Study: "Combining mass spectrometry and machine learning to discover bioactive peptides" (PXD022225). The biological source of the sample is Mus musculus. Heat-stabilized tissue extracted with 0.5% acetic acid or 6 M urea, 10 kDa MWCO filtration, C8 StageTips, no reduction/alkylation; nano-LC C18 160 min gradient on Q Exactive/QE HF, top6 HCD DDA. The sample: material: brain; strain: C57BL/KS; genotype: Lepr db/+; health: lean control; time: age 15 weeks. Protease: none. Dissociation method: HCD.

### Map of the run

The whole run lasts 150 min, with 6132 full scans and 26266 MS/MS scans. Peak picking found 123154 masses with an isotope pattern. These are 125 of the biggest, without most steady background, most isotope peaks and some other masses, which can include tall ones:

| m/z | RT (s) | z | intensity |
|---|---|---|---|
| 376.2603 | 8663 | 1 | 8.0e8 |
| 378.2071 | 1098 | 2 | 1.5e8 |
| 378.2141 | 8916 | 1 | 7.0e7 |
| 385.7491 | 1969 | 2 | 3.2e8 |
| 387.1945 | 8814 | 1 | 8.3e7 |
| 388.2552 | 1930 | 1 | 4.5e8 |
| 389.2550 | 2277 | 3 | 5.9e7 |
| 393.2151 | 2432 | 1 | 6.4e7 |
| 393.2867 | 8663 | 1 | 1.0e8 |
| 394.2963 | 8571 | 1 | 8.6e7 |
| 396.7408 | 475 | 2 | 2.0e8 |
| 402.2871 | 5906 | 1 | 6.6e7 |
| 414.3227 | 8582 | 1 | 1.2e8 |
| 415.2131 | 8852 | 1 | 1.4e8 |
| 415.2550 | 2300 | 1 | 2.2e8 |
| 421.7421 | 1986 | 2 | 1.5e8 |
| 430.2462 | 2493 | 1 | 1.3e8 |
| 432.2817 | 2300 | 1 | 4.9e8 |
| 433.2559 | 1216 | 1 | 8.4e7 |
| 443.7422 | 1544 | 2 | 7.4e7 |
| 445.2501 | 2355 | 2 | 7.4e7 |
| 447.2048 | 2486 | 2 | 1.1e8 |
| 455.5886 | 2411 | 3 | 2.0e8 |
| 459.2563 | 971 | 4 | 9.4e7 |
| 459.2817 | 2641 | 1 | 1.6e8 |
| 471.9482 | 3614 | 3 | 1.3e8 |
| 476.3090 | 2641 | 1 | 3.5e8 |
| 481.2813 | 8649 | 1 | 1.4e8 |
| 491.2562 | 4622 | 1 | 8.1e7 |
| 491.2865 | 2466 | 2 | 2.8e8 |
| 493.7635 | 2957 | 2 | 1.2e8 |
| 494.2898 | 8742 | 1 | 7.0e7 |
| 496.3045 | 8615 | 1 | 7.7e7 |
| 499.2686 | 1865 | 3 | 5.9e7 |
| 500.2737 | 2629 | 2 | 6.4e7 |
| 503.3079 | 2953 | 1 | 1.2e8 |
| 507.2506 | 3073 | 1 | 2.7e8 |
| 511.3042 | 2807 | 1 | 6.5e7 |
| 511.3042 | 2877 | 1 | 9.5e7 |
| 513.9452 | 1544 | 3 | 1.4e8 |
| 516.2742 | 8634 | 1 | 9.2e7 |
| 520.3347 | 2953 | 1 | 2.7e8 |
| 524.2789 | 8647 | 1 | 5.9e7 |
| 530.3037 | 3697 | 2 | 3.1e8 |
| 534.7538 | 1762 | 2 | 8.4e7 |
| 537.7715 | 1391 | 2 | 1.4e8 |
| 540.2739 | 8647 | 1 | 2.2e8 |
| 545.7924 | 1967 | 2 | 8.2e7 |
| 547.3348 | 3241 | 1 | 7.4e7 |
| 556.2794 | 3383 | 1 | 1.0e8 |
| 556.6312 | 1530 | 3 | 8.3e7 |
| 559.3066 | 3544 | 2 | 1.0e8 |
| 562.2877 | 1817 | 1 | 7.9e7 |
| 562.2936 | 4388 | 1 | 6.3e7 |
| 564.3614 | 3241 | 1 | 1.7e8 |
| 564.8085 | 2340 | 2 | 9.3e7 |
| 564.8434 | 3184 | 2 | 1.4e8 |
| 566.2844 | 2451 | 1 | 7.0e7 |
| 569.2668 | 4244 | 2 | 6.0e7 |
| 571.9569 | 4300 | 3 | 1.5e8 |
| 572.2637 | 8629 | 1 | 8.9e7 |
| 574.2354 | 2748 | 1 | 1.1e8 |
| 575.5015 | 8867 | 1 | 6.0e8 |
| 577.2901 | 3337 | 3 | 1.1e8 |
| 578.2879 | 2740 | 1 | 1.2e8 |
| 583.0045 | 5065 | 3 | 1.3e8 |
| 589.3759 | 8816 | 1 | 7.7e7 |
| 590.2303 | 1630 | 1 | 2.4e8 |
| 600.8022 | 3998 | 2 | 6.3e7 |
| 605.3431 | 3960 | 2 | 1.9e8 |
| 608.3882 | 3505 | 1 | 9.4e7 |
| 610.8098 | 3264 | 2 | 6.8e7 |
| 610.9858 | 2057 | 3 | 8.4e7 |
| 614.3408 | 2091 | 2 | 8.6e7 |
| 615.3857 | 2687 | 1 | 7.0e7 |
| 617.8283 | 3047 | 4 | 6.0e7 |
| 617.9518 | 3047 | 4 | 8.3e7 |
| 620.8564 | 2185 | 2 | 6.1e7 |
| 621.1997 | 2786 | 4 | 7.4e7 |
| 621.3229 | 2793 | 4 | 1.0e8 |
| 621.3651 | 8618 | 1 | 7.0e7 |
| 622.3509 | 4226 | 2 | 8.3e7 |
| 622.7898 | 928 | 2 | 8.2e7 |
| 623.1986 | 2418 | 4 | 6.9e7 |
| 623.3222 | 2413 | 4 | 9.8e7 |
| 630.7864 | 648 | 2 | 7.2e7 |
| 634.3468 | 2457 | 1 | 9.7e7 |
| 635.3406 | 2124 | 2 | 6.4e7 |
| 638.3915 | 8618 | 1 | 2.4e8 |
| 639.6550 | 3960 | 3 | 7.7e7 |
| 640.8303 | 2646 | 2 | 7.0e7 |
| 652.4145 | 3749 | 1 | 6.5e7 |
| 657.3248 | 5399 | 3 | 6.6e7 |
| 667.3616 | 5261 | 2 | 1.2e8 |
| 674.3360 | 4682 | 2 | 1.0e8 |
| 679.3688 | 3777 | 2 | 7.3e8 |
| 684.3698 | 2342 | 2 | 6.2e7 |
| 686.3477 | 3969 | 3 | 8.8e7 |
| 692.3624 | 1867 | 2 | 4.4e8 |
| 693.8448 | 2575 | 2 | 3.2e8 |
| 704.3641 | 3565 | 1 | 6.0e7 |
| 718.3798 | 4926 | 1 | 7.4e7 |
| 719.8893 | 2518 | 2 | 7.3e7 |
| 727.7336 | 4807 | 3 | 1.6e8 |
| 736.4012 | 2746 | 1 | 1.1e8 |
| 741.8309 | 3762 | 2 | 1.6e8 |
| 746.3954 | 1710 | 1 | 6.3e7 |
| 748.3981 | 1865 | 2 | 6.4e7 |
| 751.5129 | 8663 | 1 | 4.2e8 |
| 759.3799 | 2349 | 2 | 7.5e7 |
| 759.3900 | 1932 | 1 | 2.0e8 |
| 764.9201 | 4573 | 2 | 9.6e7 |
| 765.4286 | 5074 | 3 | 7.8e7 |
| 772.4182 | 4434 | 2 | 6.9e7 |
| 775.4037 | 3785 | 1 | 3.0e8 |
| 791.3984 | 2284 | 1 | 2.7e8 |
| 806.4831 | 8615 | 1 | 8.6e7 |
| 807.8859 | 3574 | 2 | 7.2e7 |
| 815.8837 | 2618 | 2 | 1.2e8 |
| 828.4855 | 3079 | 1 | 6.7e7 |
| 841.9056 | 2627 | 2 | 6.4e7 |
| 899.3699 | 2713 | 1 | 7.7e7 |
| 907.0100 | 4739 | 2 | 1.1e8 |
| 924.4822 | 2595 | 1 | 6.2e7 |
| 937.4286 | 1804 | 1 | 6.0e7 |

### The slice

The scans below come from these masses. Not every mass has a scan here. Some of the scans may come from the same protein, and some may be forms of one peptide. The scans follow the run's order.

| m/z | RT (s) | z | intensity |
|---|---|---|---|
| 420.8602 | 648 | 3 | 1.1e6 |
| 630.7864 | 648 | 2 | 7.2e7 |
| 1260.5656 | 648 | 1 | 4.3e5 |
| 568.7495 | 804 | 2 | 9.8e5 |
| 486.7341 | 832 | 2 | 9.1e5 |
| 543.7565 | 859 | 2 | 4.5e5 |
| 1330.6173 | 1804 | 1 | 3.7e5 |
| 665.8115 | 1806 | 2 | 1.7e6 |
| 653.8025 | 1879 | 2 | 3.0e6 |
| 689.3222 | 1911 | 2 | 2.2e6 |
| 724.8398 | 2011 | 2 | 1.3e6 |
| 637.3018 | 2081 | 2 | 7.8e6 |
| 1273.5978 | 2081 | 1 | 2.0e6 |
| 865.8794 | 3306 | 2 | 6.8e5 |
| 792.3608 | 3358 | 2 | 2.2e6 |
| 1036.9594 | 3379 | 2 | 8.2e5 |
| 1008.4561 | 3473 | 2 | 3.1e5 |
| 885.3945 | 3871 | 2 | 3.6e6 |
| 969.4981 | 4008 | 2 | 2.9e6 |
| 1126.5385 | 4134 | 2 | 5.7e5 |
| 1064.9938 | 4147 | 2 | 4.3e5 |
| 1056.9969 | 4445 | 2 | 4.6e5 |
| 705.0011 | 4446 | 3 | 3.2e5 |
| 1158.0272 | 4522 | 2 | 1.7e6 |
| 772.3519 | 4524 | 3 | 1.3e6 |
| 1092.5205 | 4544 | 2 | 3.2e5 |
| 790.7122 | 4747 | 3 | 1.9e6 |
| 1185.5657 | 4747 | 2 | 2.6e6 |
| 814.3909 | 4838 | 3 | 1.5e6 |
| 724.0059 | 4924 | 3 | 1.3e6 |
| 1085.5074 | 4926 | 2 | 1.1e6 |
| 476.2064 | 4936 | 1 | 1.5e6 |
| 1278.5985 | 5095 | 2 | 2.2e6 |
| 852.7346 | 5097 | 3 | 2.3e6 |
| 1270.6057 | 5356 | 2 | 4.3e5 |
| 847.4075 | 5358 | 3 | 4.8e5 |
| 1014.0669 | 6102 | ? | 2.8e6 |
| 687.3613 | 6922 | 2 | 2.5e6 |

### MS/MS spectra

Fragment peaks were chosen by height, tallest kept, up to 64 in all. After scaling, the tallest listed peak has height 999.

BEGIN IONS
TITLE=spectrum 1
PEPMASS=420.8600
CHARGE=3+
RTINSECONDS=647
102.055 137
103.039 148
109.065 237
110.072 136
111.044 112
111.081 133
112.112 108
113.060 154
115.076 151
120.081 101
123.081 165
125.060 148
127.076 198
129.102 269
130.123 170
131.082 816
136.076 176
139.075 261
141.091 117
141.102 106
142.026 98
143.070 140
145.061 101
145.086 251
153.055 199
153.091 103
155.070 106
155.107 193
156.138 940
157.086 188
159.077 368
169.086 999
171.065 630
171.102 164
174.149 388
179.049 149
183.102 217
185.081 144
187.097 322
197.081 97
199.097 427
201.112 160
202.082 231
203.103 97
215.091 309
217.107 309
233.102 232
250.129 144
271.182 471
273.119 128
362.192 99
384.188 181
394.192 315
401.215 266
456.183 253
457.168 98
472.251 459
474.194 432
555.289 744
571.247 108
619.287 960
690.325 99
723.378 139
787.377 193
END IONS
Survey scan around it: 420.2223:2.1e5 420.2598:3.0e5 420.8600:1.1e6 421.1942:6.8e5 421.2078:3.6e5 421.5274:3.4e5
Suggested sequence: SANSNPAM(ox)APRE
Chance of being right: 99%
Source protein: Somatostatin (Sst, P60041)
Marked peaks:
ion	m/z
Imm-E	102.06
a2	131.08
b2	159.08
y3^2	201.11
b3	273.12
y7-64^2	362.19
y3-17	384.19
y7^2	394.19
y3	401.22
b5-18	456.18
b5-17	457.17
y4	472.25
b5	474.19
y5-64	555.29
b6	571.25
y5	619.29
y6	690.33
y7-64	723.38
y7	787.38

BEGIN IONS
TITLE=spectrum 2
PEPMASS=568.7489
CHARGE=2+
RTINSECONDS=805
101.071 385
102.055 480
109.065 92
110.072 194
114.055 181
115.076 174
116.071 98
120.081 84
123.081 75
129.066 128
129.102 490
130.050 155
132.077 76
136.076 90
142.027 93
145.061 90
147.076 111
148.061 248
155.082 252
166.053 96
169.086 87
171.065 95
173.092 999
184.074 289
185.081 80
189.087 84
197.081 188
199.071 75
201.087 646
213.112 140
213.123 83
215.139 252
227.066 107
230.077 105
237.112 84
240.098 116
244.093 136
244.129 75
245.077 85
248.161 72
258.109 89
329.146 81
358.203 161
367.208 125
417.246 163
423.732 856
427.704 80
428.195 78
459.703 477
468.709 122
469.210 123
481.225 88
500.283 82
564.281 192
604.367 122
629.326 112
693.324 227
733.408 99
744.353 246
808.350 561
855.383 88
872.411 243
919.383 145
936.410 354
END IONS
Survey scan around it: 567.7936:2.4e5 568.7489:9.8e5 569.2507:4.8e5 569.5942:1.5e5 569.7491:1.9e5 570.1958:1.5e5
Suggested sequence: AEQDEM(ox)RLE
Chance of being right: 98%
Source protein: Somatostatin (Sst, P60041)
Marked peaks:
ion	m/z
Imm-Q	101.07
Imm-E	102.06
y1-18	130.05
y1	148.06
a2	173.09
b2	201.09
b3	329.15
y3	417.25
y7-18^2	459.70
y7^2	468.71
y7^2 M+1	469.21
y4-64	500.28
y4	564.28
y5-64	629.33
y5	693.32
y6-64	744.35
y6	808.35
y7-64	872.41
y7-17	919.38
y7	936.41

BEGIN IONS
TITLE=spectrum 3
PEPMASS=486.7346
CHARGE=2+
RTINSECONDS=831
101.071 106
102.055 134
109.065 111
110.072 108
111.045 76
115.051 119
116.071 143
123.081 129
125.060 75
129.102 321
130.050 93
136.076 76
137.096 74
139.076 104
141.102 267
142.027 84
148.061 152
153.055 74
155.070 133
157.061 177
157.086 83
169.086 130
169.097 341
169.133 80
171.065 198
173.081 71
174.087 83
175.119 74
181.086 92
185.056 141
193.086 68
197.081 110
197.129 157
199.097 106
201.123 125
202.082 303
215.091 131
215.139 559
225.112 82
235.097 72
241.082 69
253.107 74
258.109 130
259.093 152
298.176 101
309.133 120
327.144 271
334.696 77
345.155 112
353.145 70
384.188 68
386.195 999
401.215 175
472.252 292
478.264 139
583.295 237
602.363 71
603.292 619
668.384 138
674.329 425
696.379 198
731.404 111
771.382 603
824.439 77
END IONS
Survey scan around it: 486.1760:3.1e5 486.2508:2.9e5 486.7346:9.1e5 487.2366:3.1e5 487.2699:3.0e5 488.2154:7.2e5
Suggested sequence: SNPAMAPRE
Chance of being right: 99%
Source protein: Somatostatin (Sst, P60041)
Marked peaks:
ion	m/z
Imm-E	102.06
y1-18	130.05
y1	148.06
a2	174.09
b2-17	185.06
b2	202.08
b4-17	353.15
y3-17	384.19
y7^2	386.20
y3	401.22
y4	472.25
y5	603.29
y6	674.33
y7	771.38

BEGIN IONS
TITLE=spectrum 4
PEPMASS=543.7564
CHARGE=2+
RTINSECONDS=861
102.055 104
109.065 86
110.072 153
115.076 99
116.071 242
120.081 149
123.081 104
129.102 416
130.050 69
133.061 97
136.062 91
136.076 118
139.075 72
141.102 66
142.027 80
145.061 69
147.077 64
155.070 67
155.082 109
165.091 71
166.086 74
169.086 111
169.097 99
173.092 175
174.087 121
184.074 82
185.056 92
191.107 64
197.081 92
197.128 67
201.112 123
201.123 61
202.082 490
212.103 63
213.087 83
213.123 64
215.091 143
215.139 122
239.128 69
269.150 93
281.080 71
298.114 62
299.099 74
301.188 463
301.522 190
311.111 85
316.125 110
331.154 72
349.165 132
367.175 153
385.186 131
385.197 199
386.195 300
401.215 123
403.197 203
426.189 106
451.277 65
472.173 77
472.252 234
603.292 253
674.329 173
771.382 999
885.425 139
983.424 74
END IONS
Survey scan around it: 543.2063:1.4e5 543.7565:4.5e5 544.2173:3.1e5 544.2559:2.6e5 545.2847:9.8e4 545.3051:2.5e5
Against scan 3, this peptide measures about 114.04 Da heavier. The peaks in common include that scan's y3, y4, y5, y6, y7 and y7^2. Shifted by that mass: that scan's b2 to 316.13 (b3 here).
Suggested sequence: NSNPAMAPRE
Chance of being right: 99%
Source protein: Somatostatin (Sst, P60041)
Marked peaks:
ion	m/z
Imm-E	102.06
y1-18	130.05
a2	174.09
b2-18	184.07
b2-17	185.06
b2	202.08
b3-18	298.11
b3-17	299.10
b3	316.13
y7^2	386.20
y3	401.22
y4	472.25
y5	603.29
y6	674.33
y7	771.38
y8	885.43

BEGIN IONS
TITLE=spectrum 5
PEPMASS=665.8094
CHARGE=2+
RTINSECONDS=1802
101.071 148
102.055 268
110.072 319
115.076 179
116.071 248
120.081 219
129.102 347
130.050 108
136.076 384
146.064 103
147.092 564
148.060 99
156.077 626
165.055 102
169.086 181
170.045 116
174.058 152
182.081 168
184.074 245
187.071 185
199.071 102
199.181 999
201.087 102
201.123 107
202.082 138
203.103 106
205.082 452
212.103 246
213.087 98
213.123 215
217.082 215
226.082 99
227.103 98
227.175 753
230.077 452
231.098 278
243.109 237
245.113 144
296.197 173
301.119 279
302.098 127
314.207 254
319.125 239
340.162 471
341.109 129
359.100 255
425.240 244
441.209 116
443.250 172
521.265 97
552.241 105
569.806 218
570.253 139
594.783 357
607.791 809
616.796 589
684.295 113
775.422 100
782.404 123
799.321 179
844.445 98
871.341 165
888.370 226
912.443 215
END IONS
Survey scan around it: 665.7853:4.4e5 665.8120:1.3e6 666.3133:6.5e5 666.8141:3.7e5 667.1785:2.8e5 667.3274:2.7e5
Suggested sequence: LLSEPNQTENDA
Chance of being right: 99%
Source protein: Somatostatin (Sst, P60041)
Marked peaks:
ion	m/z
Imm-Q	101.07
Imm-E	102.06
y2-18	187.07
a2	199.18
y2	205.08
b2	227.18
b3-18	296.20
y3-17	302.10
b3	314.21
y3	319.13
int. PNQ	340.16
b4-18	425.24
int. PNQT	441.21
b4	443.25
int. PNQTE	570.25
int. PNQTEN	684.30
b7	782.40
y8-17	871.34
y8	888.37

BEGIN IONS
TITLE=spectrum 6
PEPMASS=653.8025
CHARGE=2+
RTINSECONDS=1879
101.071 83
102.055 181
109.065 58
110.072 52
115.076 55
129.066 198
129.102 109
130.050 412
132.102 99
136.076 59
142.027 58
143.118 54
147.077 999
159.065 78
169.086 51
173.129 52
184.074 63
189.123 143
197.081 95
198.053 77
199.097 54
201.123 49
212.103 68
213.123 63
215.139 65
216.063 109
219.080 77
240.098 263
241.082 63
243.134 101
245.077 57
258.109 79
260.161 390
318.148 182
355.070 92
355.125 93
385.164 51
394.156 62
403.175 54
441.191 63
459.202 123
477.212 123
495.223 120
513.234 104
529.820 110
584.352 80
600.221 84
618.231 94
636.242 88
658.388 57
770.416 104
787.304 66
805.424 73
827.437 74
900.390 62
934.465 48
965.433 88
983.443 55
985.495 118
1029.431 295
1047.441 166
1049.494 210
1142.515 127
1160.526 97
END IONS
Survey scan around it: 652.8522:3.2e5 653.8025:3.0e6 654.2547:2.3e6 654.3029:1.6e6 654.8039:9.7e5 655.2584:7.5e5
Suggested sequence: EQDEM(ox)RLELQ
Chance of being right: 99%
Source protein: Somatostatin (Sst, P60041)
Marked peaks:
ion	m/z
Imm-Q	101.07
a1	102.06
y1-18	129.07
y1-17	130.05
y1	147.08
b2-18	240.10
b2-17	241.08
y2-17	243.13
int. DE	245.08
b2	258.11
y2	260.16
b3-18	355.13
b6-18^2	394.16
y5	658.39
b6-18	787.30
y6	805.42
b7-18	900.39
y7	934.47
b8-64	983.44
y8-64	985.50
b8-18	1029.43
b8	1047.44
y8	1049.49
b9-18	1142.52
b9	1160.53

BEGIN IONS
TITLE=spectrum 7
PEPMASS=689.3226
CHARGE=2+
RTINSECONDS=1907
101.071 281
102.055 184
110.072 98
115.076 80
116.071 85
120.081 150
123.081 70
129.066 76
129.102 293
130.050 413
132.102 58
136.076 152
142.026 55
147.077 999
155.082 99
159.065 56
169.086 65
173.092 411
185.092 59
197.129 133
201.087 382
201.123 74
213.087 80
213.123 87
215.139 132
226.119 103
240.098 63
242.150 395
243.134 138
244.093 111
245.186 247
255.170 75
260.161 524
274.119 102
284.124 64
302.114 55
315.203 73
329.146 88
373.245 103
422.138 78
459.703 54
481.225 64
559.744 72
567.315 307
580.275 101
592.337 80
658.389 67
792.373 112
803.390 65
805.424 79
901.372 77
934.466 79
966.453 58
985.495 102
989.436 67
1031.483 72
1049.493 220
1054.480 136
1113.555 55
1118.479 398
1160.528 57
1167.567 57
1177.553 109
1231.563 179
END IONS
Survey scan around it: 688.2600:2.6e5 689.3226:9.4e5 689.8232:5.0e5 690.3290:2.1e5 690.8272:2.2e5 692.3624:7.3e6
Compared with scan 6, this peptide measures about 71.04 Da heavier. Shared peaks include scan 6's y1, y2, y5, y6, y7 and y8. Moved by the same mass: that scan's b2 to 329.15 (b3 here), b8 to 1118.48 (b9 here), b9 to 1231.56 (b10 here).
Suggested sequence: AEQDEM(ox)RLELQ
Chance of being right: 99%
Source protein: Somatostatin (Sst, P60041)
Marked peaks:
ion	m/z
Imm-Q	101.07
Imm-E	102.06
y1-18	129.07
y1-17	130.05
y1	147.08
a2	173.09
b2	201.09
y2-18	242.15
y2-17	243.13
int. QD	244.09
y2	260.16
b3	329.15
b9^2	559.74
y9-18^2	580.28
y5	658.39
y6	805.42
y7	934.47
y8-64	985.50
b8	989.44
y8-18	1031.48
y8	1049.49
b9-64	1054.48
y9-64	1113.56
b9	1118.48
y9-17	1160.53
b10-64	1167.57
y9	1177.55
b10	1231.56

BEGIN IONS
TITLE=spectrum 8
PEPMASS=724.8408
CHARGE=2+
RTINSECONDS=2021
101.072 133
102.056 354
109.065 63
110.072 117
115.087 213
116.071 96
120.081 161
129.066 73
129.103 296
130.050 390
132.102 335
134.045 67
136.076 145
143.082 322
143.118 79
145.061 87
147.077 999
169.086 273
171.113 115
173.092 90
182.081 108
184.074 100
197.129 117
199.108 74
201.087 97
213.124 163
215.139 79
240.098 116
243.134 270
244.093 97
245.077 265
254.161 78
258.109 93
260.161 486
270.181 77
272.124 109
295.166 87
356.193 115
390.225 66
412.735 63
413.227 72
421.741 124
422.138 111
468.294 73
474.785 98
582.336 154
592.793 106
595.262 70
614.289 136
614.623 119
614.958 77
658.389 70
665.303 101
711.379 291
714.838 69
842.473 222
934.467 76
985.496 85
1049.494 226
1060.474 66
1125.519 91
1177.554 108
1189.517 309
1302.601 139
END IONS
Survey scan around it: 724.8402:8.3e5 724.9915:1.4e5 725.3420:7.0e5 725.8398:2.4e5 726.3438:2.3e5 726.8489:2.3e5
Against scan 7, the neutral mass is about 71.04 Da heavier. Recurring here: scan 7's y1, y2, y5, y7, y8 and y9. Moved by the same mass, divided by the ion's charge: scan 7's b2 to 272.12 (b3 here), b8 to 1060.47 (b9 here), b9 to 1189.52 (b10 here), b9^2 to 595.26 (b10^2 here), b10 to 1302.60 (b11 here).
Suggested sequence: AAEQDEM(ox)RLELQ
Chance of being right: 99%
Source protein: Somatostatin (Sst, P60041)
Marked peaks:
ion	m/z
Imm-Q	101.07
Imm-E	102.06
a2	115.09
y1-18	129.07
y1-17	130.05
b2	143.08
y1	147.08
y2-17	243.13
y2	260.16
b3	272.12
b10^2	595.26
y5	658.39
y7	934.47
y8-64	985.50
y8	1049.49
b9	1060.47
b10-64	1125.52
y9	1177.55
b10	1189.52
b11	1302.60

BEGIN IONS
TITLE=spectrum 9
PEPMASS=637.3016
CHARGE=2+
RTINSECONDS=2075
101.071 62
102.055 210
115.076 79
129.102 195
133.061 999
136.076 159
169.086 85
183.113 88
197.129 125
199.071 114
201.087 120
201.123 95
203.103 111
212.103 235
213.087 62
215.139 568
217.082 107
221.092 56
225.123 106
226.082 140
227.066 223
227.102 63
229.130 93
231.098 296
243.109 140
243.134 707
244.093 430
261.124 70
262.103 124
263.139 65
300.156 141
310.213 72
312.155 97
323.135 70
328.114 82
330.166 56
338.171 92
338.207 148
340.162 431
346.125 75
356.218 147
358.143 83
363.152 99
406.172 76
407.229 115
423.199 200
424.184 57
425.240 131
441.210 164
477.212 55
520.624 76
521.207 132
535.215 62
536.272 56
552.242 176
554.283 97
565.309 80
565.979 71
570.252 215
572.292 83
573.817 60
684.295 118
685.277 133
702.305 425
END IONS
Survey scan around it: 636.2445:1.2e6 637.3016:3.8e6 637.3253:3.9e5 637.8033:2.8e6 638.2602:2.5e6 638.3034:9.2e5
Suggested sequence: ELLSEPNQTEN
Chance of being right: 98%
Source protein: Somatostatin (Sst, P60041)
Marked peaks:
ion	m/z
Imm-Q	101.07
a1	102.06
y1	133.06
int. LS-18	183.11
int. SE-18	199.07
int. LS	201.12
int. TE-28	203.10
int. PN	212.10
int. TE-18	213.09
a2	215.14
int. SE	217.08
b2-18	225.12
int. EP	227.10
int. TE	231.10
int. NQ	243.11
b2	243.13
y2-18	244.09
y2	262.10
int. LSE-18	312.16
int. LSE	330.17
b3-18	338.21
int. PNQ	340.16
y3-17	346.13
b3	356.22
y3	363.15
b4-18	425.24
int. PNQT	441.21
b5-18	554.28
int. PNQTE	570.25
b5	572.29
y6-18	684.30
y6-17	685.28
y6	702.31

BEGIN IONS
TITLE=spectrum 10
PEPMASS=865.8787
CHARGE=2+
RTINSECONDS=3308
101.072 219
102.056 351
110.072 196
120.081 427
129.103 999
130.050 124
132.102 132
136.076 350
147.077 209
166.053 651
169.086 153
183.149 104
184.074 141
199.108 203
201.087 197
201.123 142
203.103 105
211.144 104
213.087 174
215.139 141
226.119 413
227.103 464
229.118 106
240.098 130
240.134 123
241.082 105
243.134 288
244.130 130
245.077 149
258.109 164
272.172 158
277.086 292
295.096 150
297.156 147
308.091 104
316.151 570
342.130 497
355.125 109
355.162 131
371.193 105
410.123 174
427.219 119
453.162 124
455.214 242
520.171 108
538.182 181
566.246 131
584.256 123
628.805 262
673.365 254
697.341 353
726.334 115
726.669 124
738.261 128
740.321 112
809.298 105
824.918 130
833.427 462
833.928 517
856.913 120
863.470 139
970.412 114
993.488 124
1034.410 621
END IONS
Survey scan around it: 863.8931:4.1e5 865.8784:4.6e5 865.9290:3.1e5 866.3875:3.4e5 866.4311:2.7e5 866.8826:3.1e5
Suggested sequence: LEPEDLPQAAEQDEM(ox)
Chance of being right: 99%
Source protein: Somatostatin (Sst, P60041)
Marked peaks:
ion	m/z
Imm-Q	101.07
Imm-E	102.06
y1	166.05
a2	215.14
b2	243.13
y2-18	277.09
y2	295.10
int. PQA	297.16
int. PED	342.13
y3	410.12
int. PEDL	455.21
y4-18	520.17
y4	538.18
b5-18	566.25
b5	584.26
b6	697.34
y6	738.26
y7	809.30
y9-64	970.41
b9	993.49
y9	1034.41

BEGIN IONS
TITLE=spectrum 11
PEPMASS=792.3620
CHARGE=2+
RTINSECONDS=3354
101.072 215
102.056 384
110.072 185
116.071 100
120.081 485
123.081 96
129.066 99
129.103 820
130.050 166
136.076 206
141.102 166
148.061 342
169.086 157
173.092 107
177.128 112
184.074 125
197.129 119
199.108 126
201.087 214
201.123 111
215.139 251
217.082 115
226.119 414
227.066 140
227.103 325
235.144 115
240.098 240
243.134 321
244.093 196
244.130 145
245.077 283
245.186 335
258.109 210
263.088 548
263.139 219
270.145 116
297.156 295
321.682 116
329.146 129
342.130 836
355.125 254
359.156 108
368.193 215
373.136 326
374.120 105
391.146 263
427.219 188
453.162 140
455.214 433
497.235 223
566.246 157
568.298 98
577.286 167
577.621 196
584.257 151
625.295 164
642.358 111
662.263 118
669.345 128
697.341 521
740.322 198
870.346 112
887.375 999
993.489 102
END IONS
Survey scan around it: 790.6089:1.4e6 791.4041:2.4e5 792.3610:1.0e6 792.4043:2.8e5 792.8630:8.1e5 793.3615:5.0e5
Relative to scan 10, the neutral mass is about 147.03 Da lighter. Shared peaks include scan 10's b2, b5, b6 and b9. Moved by the same mass: scan 10's y2 to 148.06 (y1 here), y3 to 263.09 (y2 here), y4 to 391.15 (y3 here), y7 to 662.26 (y6 here), y9 to 887.38 (y8 here).
Suggested sequence: LEPEDLPQAAEQDE
Chance of being right: 99%
Source protein: Somatostatin (Sst, P60041)
Marked peaks:
ion	m/z
Imm-Q	101.07
Imm-E	102.06
y1-18	130.05
y1	148.06
a2	215.14
b2	243.13
y2-18	245.08
y2	263.09
int. PQA	297.16
int. AEQ	329.15
int. PED	342.13
int. PQAA	368.19
y3-18	373.14
y3-17	374.12
y3	391.15
int. PEDL	455.21
int. PQAAE	497.24
b5-18	566.25
b5	584.26
int. PQAAEQ	625.30
y6	662.26
a6	669.35
b6	697.34
y8-17	870.35
y8	887.38
b9	993.49

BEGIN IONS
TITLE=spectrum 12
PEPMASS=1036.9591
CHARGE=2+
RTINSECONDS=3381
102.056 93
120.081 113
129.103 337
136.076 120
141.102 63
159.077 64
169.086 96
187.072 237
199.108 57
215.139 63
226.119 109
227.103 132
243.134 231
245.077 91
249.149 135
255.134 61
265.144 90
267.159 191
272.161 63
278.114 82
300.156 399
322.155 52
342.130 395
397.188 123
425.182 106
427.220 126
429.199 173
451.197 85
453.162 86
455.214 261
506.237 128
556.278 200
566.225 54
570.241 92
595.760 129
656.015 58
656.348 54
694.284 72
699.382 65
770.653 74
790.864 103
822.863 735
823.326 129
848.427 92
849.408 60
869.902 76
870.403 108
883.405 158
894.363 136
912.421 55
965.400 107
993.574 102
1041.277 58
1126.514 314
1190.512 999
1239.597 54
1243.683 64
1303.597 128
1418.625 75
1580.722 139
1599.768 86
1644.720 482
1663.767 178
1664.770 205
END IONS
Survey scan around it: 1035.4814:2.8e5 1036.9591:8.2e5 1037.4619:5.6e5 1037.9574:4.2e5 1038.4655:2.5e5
Suggested sequence: DALEPEDLPQAAEQDEM(ox)R
Chance of being right: 99%
Source protein: Somatostatin (Sst, P60041)
Marked peaks:
ion	m/z
Imm-E	102.06
a2	159.08
b2	187.07
int. EP-28	199.11
int. LE-28	215.14
int. PQ	226.12
int. EP	227.10
int. LE	243.13
int. ED	245.08
a3	272.16
b3	300.16
y2	322.16
int. PED	342.13
b4	429.20
y3	451.20
int. PEDL	455.21
y4	566.23
y10^2	595.76
y5	694.28
y14-64^2	790.86
y14^2	822.86
y6	823.33
b8	883.41
y7	894.36
y8	965.40
y10-64	1126.51
y10	1190.51
y11-64	1239.60
y11	1303.60
y12	1418.63
y14-64	1580.72
y14	1644.72

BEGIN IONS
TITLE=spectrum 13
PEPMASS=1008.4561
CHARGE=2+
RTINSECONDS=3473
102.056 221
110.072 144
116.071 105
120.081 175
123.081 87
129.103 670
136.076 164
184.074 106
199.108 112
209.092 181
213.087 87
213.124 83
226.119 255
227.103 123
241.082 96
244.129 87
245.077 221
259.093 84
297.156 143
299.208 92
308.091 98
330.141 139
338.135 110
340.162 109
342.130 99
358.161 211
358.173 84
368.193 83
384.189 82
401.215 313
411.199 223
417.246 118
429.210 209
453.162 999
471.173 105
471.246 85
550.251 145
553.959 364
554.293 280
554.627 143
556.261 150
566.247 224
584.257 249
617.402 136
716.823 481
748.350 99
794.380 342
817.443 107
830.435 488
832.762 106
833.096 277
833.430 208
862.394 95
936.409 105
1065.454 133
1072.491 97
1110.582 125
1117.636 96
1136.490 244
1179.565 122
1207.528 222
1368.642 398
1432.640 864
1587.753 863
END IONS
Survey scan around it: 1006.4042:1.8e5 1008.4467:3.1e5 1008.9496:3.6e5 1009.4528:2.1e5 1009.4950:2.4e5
Suggested sequence: EPEDLPQAAEQDEM(ox)RLE
Chance of being right: 99%
Source protein: Somatostatin (Sst, P60041)
Marked peaks:
ion	m/z
a1	102.06
a2	199.11
b2-18	209.09
b2	227.10
int. PQA	297.16
b3-18	338.14
int. PED	342.13
int. EDL	358.16
int. PQAA	368.19
y3	417.25
b4-18	453.16
b4	471.17
a5	556.26
b5-18	566.25
b5	584.26
y12^2	716.82
b8-18	862.39
y7	936.41
y8	1065.45
y9-64	1072.49
y9	1136.49
y10	1207.53
y12-64	1368.64
y12	1432.64

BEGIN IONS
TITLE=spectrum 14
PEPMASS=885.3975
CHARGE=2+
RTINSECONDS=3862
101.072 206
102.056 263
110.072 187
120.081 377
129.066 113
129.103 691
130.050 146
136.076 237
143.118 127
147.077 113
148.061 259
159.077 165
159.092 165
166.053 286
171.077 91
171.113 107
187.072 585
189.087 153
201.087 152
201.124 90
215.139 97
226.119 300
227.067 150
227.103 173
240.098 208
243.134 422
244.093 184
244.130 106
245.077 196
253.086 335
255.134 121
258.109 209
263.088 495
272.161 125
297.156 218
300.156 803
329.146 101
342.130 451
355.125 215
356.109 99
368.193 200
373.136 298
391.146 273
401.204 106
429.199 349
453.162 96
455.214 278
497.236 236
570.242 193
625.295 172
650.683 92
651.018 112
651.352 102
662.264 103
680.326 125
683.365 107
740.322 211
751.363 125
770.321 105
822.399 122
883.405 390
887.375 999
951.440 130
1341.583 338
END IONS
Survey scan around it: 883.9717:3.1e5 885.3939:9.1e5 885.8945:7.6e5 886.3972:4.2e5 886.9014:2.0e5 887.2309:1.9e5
Against scan 11, this peptide measures about 186.07 Da heavier. Shared peaks include that scan's y1, y2, y3, y6 and y8. Shifted by that mass: scan 11's b2 to 429.20 (b4 here), b5 to 770.32 (b7 here), b6 to 883.41 (b8 here).
Suggested sequence: DALEPEDLPQAAEQDE
Chance of being right: 99%
Source protein: Somatostatin (Sst, P60041)
Marked peaks:
ion	m/z
Imm-Q	101.07
Imm-E	102.06
y1-18	130.05
y1	148.06
a2	159.08
b2	187.07
y2-18	245.08
y2	263.09
a3	272.16
int. PQA	297.16
b3	300.16
int. AEQ	329.15
int. PED	342.13
int. PQAA	368.19
y3-18	373.14
y3	391.15
a4	401.20
b4	429.20
int. PEDL	455.21
int. PQAAE	497.24
int. PQAAEQ	625.30
y6	662.26
int. PEDLPQ	680.33
b7	770.32
b8	883.41
y8	887.38
y12	1341.58

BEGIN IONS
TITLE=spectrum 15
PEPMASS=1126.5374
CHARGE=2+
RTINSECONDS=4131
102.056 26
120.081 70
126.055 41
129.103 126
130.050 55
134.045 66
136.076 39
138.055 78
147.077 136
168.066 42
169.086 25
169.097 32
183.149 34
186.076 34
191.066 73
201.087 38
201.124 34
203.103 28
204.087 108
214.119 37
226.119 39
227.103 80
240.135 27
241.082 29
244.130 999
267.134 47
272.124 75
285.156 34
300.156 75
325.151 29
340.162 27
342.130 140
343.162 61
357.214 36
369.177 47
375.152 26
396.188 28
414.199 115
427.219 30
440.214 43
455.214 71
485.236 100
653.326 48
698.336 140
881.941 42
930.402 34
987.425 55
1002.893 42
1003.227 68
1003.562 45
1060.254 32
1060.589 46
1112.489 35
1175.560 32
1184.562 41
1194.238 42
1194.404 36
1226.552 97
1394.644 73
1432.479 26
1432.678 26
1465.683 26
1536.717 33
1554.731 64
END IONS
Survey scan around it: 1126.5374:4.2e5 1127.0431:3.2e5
Suggested sequence: LLSEPNQTENDALEPEDLPQ
Chance of being right: 60%
Source protein: Somatostatin (Sst, P60041), if the peptide is right
Marked peaks:
ion	m/z
Imm-E	102.06
y1-17	130.05
y1	147.08
y2-18	226.12
y2-17	227.10
y2	244.13
int. DAL	300.16
int. PNQ	340.16
int. PED	342.13
y3	357.21
int. NDAL	414.20
int. LSEP	427.22
y4-17	455.21
y6	698.34
b14-18	1536.72
b14	1554.73

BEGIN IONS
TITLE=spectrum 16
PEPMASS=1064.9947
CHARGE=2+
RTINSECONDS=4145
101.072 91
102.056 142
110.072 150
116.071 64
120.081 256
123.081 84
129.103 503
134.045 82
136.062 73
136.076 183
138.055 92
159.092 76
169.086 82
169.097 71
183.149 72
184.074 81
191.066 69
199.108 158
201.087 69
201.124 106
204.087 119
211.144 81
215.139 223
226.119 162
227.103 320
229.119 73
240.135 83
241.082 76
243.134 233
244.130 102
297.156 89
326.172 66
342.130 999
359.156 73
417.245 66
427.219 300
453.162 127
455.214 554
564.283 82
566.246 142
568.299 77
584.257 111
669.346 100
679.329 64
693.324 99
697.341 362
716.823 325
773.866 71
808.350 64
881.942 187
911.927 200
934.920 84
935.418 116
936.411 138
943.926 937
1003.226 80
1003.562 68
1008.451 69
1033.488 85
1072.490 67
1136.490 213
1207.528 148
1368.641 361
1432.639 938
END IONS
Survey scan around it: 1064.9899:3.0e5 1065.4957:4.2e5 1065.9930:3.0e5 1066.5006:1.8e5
Relative to scan 13, the neutral mass is about 113.08 Da heavier. Recurring here: that scan's y3, y7, y9, y10, y12 and y12^2. Shifted by that mass: that scan's b4 to 584.26 (b5 here), b5 to 697.34 (b6 here).
Suggested sequence: LEPEDLPQAAEQDEM(ox)RLE
Chance of being right: 99%
Source protein: Somatostatin (Sst, P60041)
Marked peaks:
ion	m/z
Imm-Q	101.07
Imm-E	102.06
a2	215.14
b2	243.13
int. PQA	297.16
int. DLP	326.17
int. PED	342.13
y3	417.25
int. PEDL	455.21
y4	564.28
b5-18	566.25
b5	584.26
a6	669.35
b6-18	679.33
y5	693.32
b6	697.34
y12^2	716.82
y6	808.35
y16-64^2	911.93
b16^2	934.92
y16-17^2	935.42
y7	936.41
y16^2	943.93
y17^2	1008.45
y9-64	1072.49
y9	1136.49
y10	1207.53
y12-64	1368.64
y12	1432.64

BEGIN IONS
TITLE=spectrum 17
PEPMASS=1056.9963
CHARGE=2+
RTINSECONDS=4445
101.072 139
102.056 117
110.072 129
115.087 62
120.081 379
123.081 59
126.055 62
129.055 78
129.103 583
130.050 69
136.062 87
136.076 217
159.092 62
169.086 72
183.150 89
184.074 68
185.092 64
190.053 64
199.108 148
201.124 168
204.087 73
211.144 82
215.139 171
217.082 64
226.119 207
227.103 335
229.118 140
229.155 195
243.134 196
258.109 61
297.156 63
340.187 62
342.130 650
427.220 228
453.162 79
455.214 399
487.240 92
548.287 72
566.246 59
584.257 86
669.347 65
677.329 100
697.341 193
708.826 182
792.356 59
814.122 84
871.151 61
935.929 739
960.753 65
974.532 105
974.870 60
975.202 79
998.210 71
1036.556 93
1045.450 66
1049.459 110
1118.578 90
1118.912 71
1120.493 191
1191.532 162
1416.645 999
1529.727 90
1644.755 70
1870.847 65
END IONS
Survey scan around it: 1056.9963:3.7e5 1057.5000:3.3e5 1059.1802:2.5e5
Relative to scan 16, this peptide measures about 16.00 Da lighter. Shared peaks include that scan's b2, b5 and b6. Moved by the same mass: scan 16's y4 to 548.29, y5 to 677.33, y6 to 792.36, y9 to 1120.49, y10 to 1191.53.
Suggested sequence: LEPEDLPQAAEQDEMRLE
Chance of being right: 99%
Source protein: Somatostatin (Sst, P60041)
Marked peaks:
ion	m/z
Imm-Q	101.07
Imm-E	102.06
y1-18	130.05
a2	215.14
b2	243.13
int. PQA	297.16
b3	340.19
int. PED	342.13
int. PEDL	455.21
y4	548.29
b5-18	566.25
b5	584.26
a6	669.35
y5	677.33
b6	697.34
y12^2	708.83
y6	792.36
y16^2	935.93
y8	1049.46
y9	1120.49
y10	1191.53
y12	1416.65
y13	1529.73
y14	1644.76
y16	1870.85

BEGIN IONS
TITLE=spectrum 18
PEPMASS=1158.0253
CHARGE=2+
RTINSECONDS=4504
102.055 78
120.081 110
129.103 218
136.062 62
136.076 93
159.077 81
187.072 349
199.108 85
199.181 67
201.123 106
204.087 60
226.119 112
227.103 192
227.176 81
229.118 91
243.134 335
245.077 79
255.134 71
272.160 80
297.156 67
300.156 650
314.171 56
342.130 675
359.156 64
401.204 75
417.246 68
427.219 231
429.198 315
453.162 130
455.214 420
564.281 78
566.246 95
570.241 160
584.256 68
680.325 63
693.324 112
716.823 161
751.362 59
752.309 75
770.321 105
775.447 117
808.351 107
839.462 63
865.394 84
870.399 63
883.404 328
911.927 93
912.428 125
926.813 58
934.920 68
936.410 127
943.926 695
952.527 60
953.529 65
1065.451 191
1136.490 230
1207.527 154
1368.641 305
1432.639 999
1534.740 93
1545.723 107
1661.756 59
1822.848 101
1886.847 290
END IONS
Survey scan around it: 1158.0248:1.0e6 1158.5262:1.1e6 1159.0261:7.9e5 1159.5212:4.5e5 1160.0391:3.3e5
Compared with scan 16, this peptide measures about 186.06 Da heavier. Recurring here: that scan's y5, y6, y7, y9, y10, y12, y12^2 and y16^2. Shifted by that mass: scan 16's b2 to 429.20 (b4 here), b5 to 770.32 (b7 here), b6 to 883.40 (b8 here).
Suggested sequence: DALEPEDLPQAAEQDEM(ox)RLE
Chance of being right: 99%
Source protein: Somatostatin (Sst, P60041)
Marked peaks:
ion	m/z
Imm-E	102.06
a2	159.08
b2	187.07
int. EP-28	199.11
int. DL-28	201.12
int. PQ	226.12
int. EP	227.10
int. DL	229.12
y2-18	243.13
int. ED	245.08
a3	272.16
int. PQA	297.16
b3	300.16
int. ALE	314.17
int. PED	342.13
a4	401.20
y3	417.25
b4	429.20
int. PEDL	455.21
y4	564.28
int. PEDLPQ	680.33
y5	693.32
y12^2	716.82
b7-18	752.31
b7	770.32
y6	808.35
b8-18	865.39
b8	883.40
y16-64^2	911.93
y16-64^2 M+1	912.43
y16-18^2	934.92
y7	936.41
y16^2	943.93
y8	1065.45
y9	1136.49
y10	1207.53
y12-64	1368.64
y12	1432.64
y13	1545.72
y16-64	1822.85
y16	1886.85

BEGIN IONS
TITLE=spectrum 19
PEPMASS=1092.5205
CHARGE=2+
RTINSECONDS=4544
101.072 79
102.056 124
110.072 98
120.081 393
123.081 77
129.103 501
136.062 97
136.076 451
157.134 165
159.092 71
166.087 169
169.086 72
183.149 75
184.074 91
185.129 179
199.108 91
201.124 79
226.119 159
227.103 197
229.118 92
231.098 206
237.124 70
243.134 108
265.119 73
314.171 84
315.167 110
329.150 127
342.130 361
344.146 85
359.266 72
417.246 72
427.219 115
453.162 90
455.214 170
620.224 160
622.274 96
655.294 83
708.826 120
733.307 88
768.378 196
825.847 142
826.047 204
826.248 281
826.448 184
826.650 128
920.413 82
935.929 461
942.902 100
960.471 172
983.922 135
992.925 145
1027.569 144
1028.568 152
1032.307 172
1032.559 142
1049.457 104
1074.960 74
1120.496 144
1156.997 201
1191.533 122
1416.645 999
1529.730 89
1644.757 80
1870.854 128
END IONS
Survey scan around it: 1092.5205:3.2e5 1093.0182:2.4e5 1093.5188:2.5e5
Relative to scan 17, this peptide measures about 71.05 Da heavier. The peaks in common include that scan's y9, y10, y12, y12^2, y13, y14, y16 and y16^2. Shifted by that mass: scan 17's b5 to 655.29 (b6 here), b6 to 768.38 (b7 here).
Suggested sequence: ALEPEDLPQAAEQDEMRLE
Chance of being right: 99%
Source protein: Somatostatin (Sst, P60041)
Marked peaks:
ion	m/z
Imm-Q	101.07
Imm-E	102.06
a2	157.13
b2	185.13
y2-18	243.13
b3	314.17
int. PED	342.13
y3	417.25
int. PEDL	455.21
b6	655.29
y12^2	708.83
b7	768.38
y7	920.41
y16^2	935.93
y8	1049.46
y9	1120.50
y10	1191.53
y12	1416.65
y13	1529.73
y14	1644.76
y16	1870.85

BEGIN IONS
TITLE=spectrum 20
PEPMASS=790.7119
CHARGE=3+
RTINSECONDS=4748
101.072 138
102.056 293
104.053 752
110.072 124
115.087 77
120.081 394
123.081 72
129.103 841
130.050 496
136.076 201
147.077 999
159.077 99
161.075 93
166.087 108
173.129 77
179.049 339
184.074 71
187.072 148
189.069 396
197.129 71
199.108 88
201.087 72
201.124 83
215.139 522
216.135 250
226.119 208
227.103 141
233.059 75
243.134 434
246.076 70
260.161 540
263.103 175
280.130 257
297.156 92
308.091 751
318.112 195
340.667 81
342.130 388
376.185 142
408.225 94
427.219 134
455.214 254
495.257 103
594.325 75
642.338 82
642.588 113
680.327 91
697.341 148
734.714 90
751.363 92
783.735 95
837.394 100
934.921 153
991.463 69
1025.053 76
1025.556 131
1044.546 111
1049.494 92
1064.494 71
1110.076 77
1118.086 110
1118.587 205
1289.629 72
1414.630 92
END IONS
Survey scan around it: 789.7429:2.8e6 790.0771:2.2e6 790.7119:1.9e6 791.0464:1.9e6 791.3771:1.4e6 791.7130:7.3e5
Relative to scan 16, this peptide measures about 241.14 Da heavier. The peaks in common include scan 16's b2, b6 and b16^2. Shifted by that mass, divided by the ion's charge: scan 16's y6 to 1049.49 (y8 here), y12^2 to 837.39 (y14^2 here), y16^2 to 1064.49 (y18^2 here).
Suggested sequence: LEPEDLPQAAEQDEM(ox)RLELQ
Chance of being right: 90%
Source protein: Somatostatin (Sst, P60041)
Marked peaks:
ion	m/z
Imm-Q	101.07
Imm-E	102.06
Imm-M	104.05
y1-17	130.05
y1	147.08
a2	215.14
b2	243.13
y2	260.16
int. PQA	297.16
int. PED	342.13
int. PEDL	455.21
int. PEDLPQ	680.33
b6	697.34
y14^2	837.39
b16^2	934.92
b17^2	991.46
y8	1049.49
y18^2	1064.49

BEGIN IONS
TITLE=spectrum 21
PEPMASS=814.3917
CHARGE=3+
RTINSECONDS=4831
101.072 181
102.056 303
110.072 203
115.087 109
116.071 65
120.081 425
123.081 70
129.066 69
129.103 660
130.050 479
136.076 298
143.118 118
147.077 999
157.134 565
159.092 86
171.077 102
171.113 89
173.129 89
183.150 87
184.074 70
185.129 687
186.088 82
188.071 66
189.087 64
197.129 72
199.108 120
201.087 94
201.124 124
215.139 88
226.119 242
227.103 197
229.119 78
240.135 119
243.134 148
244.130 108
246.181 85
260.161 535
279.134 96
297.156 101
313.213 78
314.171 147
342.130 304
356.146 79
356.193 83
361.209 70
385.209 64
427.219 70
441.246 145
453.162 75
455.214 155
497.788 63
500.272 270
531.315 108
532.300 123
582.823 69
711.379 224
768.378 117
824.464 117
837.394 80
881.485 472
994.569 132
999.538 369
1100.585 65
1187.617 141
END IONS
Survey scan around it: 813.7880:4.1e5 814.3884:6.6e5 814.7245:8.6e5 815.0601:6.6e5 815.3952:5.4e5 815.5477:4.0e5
Compared with scan 20, the neutral mass is about 71.04 Da heavier. Shared peaks include that scan's y1, y2 and y14^2. Shifted by that mass: scan 20's b2 to 314.17 (b3 here), b6 to 768.38 (b7 here).
Suggested sequence: ALEPEDLPQAAEQDEM(ox)RLELQ
Chance of being right: 90%
Source protein: Somatostatin (Sst, P60041)
Marked peaks:
ion	m/z
Imm-Q	101.07
Imm-E	102.06
y1-18	129.07
y1-17	130.05
y1	147.08
a2	157.13
b2	185.13
y2-17	243.13
y2	260.16
int. PQA	297.16
b3	314.17
int. PED	342.13
int. EPE	356.15
int. PEDL	455.21
b7	768.38
y14^2	837.39

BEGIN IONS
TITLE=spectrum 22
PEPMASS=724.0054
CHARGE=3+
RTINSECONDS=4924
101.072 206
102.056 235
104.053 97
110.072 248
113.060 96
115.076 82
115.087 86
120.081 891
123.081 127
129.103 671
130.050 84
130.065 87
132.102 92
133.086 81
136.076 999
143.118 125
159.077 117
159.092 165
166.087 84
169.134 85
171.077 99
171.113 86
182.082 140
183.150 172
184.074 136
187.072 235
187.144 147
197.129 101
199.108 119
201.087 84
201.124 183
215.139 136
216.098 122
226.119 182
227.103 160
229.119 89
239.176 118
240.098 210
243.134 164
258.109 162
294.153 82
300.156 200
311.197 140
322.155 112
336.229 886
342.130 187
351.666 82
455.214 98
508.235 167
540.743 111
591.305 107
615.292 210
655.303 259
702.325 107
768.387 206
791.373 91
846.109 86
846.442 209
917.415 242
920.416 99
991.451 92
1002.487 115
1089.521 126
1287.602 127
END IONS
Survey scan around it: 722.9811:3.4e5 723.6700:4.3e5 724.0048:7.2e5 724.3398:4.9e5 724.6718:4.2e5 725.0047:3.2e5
Against scan 14, the neutral mass is about 400.21 Da heavier. Shared peaks include that scan's b2 and b3. Moved by the same mass: that scan's y3 to 791.37 (y6 here), y8 to 1287.60 (y11 here).
Suggested sequence: DALEPEDLPQAAEQDEMRL
Chance of being right: 90%
Source protein: Somatostatin (Sst, P60041)
Marked peaks:
ion	m/z
Imm-Q	101.07
Imm-E	102.06
Imm-M	104.05
y1	132.10
a2	159.08
b2	187.07
b3	300.16
y6	791.37
y7	920.42
y8	991.45
y11	1287.60

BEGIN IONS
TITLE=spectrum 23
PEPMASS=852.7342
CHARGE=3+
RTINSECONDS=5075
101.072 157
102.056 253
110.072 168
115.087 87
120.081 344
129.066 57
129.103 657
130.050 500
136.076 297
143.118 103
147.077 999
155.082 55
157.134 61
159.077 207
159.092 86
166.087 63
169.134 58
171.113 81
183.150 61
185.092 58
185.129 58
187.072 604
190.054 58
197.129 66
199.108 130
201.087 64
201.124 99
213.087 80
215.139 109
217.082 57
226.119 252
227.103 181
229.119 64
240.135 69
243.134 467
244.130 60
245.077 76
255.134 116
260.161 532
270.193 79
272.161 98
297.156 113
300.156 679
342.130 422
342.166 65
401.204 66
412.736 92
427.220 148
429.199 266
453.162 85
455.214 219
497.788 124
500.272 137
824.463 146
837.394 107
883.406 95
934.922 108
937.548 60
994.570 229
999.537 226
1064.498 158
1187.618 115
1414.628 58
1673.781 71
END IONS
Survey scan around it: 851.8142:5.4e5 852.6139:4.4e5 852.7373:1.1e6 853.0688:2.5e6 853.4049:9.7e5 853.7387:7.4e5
Against scan 21, this peptide measures about 115.03 Da heavier. Shared peaks include scan 21's y1, y2 and y14^2. Shifted by that mass: that scan's b2 to 300.16 (b3 here), b3 to 429.20 (b4 here), b7 to 883.41 (b8 here).
Suggested sequence: DALEPEDLPQAAEQDEM(ox)RLELQ
Chance of being right: 90%
Source protein: Somatostatin (Sst, P60041)
Marked peaks:
ion	m/z
Imm-Q	101.07
Imm-E	102.06
y1-18	129.07
y1-17	130.05
y1	147.08
int. AL-28	157.13
a2	159.08
int. AL	185.13
b2	187.07
int. EP-28	199.11
int. AE	201.09
int. DL-28	201.12
int. ED-28	217.08
int. PQ	226.12
int. EP	227.10
int. DL	229.12
y2-17	243.13
int. ED	245.08
y2	260.16
int. RL	270.19
a3	272.16
int. PQA	297.16
b3	300.16
int. PED	342.13
a4	401.20
b4	429.20
int. PEDL	455.21
y14^2	837.39
b8	883.41
y18^2	1064.50
y14	1673.78

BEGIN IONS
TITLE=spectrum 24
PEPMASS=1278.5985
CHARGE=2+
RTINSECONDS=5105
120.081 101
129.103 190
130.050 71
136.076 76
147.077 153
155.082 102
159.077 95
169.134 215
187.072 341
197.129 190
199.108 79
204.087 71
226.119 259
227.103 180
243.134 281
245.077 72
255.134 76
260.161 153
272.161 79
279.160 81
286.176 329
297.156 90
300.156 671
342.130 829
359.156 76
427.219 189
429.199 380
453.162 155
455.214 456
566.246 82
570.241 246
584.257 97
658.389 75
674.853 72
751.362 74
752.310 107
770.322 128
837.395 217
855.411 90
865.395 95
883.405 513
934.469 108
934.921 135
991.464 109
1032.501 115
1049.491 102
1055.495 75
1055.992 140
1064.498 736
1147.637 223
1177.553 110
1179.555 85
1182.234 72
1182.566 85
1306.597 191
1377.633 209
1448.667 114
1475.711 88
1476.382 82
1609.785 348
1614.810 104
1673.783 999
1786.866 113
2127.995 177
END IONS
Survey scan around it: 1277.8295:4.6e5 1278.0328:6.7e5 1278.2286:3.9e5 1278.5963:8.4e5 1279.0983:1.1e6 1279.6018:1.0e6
Same neutral mass as scan 23, in a different charge state. Shared peaks include scan 23's b3, b4, b8, y1, y2, y14, y14^2 and y18^2.
Suggested sequence: DALEPEDLPQAAEQDEM(ox)RLELQ
Chance of being right: 99%
Source protein: Somatostatin (Sst, P60041)
Marked peaks:
ion	m/z
y1-17	130.05
y1	147.08
a2	159.08
b2	187.07
int. EP-28	199.11
int. PQ	226.12
int. EP	227.10
y2-17	243.13
int. ED	245.08
y2	260.16
a3	272.16
int. PQA	297.16
b3	300.16
int. PED	342.13
b4	429.20
int. PEDL	455.21
y5	658.39
b7-18	752.31
b7	770.32
y14^2	837.40
a8	855.41
b8-18	865.40
b8	883.41
y7	934.47
y18-64^2	1032.50
y8	1049.49
y18-18^2	1055.50
y18-17^2	1055.99
y18^2	1064.50
y9	1177.55
b11	1179.56
y10	1306.60
y11	1377.63
y12	1448.67
y14-64	1609.79
y14	1673.78
y15	1786.87
y18	2128.00

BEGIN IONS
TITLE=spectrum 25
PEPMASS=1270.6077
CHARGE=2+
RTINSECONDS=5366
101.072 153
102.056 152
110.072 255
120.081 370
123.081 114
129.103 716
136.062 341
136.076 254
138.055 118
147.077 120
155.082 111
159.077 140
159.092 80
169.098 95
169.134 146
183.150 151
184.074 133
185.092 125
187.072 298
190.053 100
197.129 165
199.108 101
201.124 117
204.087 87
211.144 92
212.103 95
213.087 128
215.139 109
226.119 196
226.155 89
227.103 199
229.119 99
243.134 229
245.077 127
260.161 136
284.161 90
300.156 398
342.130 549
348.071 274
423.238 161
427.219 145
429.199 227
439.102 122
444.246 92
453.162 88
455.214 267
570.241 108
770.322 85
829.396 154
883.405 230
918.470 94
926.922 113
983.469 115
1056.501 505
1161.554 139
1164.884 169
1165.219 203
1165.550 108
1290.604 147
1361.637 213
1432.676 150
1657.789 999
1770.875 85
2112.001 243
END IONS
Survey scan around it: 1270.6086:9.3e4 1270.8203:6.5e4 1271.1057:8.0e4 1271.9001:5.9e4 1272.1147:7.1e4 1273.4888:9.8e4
Relative to scan 23, this peptide measures about 15.98 Da lighter. Recurring here: that scan's b2, b3, b4, b8, y1 and y2. Moved by the same mass, divided by the ion's charge: that scan's y14 to 1657.79, y14^2 to 829.40, y18^2 to 1056.50.
Suggested sequence: DALEPEDLPQAAEQDEMRLELQ
Chance of being right: 90%
Source protein: Somatostatin (Sst, P60041)
Marked peaks:
ion	m/z
Imm-Q	101.07
Imm-E	102.06
y1	147.08
a2	159.08
b2	187.07
y2-17	243.13
y2	260.16
b3	300.16
int. PED	342.13
b4	429.20
int. PEDL	455.21
b7	770.32
y14^2	829.40
b8	883.41
y7	918.47
y18^2	1056.50
y9	1161.55
y10	1290.60
y11	1361.64
y12	1432.68
y14	1657.79
y15	1770.88
y18	2112.00

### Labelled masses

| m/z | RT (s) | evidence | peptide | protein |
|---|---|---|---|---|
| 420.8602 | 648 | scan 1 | SANSNPAM(ox)APRE | Sst |
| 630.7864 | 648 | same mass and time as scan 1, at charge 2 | SANSNPAM(ox)APRE | Sst |
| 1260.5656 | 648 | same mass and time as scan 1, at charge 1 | SANSNPAM(ox)APRE | Sst |
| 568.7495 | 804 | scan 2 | AEQDEM(ox)RLE | Sst |
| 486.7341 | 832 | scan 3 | SNPAMAPRE | Sst |
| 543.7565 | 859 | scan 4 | NSNPAMAPRE | Sst |
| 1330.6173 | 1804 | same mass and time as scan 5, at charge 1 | LLSEPNQTENDA | Sst |
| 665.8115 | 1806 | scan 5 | LLSEPNQTENDA | Sst |
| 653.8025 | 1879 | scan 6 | EQDEM(ox)RLELQ | Sst |
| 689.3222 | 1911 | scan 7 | AEQDEM(ox)RLELQ | Sst |
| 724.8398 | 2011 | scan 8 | AAEQDEM(ox)RLELQ | Sst |
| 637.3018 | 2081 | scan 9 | ELLSEPNQTEN | Sst |
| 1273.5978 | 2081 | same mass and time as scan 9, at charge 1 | ELLSEPNQTEN | Sst |
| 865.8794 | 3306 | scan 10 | LEPEDLPQAAEQDEM(ox) | Sst |
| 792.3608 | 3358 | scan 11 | LEPEDLPQAAEQDE | Sst |
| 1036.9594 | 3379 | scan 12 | DALEPEDLPQAAEQDEM(ox)R | Sst |
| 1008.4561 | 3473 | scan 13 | EPEDLPQAAEQDEM(ox)RLE | Sst |
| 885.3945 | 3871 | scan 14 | DALEPEDLPQAAEQDE | Sst |
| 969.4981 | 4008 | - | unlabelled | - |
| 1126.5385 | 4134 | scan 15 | LLSEPNQTENDALEPEDLPQ (uncertain) | Sst, if the peptide is right |
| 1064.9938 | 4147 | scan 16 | LEPEDLPQAAEQDEM(ox)RLE | Sst |
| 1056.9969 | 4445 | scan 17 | LEPEDLPQAAEQDEMRLE | Sst |
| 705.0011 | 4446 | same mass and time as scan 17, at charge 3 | LEPEDLPQAAEQDEMRLE | Sst |
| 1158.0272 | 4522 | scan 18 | DALEPEDLPQAAEQDEM(ox)RLE | Sst |
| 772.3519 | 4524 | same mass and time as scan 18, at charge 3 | DALEPEDLPQAAEQDEM(ox)RLE | Sst |
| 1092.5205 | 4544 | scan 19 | ALEPEDLPQAAEQDEMRLE | Sst |
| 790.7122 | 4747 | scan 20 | LEPEDLPQAAEQDEM(ox)RLELQ | Sst |
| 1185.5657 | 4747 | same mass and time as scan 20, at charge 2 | LEPEDLPQAAEQDEM(ox)RLELQ | Sst |
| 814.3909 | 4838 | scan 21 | ALEPEDLPQAAEQDEM(ox)RLELQ | Sst |
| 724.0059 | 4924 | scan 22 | DALEPEDLPQAAEQDEMRL | Sst |
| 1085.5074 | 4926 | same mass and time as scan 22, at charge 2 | DALEPEDLPQAAEQDEMRL | Sst |
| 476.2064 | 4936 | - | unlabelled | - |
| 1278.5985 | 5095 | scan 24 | DALEPEDLPQAAEQDEM(ox)RLELQ | Sst |
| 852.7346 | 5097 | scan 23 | DALEPEDLPQAAEQDEM(ox)RLELQ | Sst |
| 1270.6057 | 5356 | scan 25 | DALEPEDLPQAAEQDEMRLELQ | Sst |
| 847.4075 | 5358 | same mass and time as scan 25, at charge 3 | DALEPEDLPQAAEQDEMRLELQ | Sst |
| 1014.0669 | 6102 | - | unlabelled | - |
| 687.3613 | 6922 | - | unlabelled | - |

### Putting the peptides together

- Scans 1, 2, 3, 4, 5, 6, 7, 8, 9, 10, 11, 12, 13, 14, 16, 17, 18, 19, 20, 21, 22, 23, 24 and 25: 21 peptides of Somatostatin (Sst, P60041). These scans cover residues 55-87 and 89-100 of its 116 residues. Scan 15 may belong here too.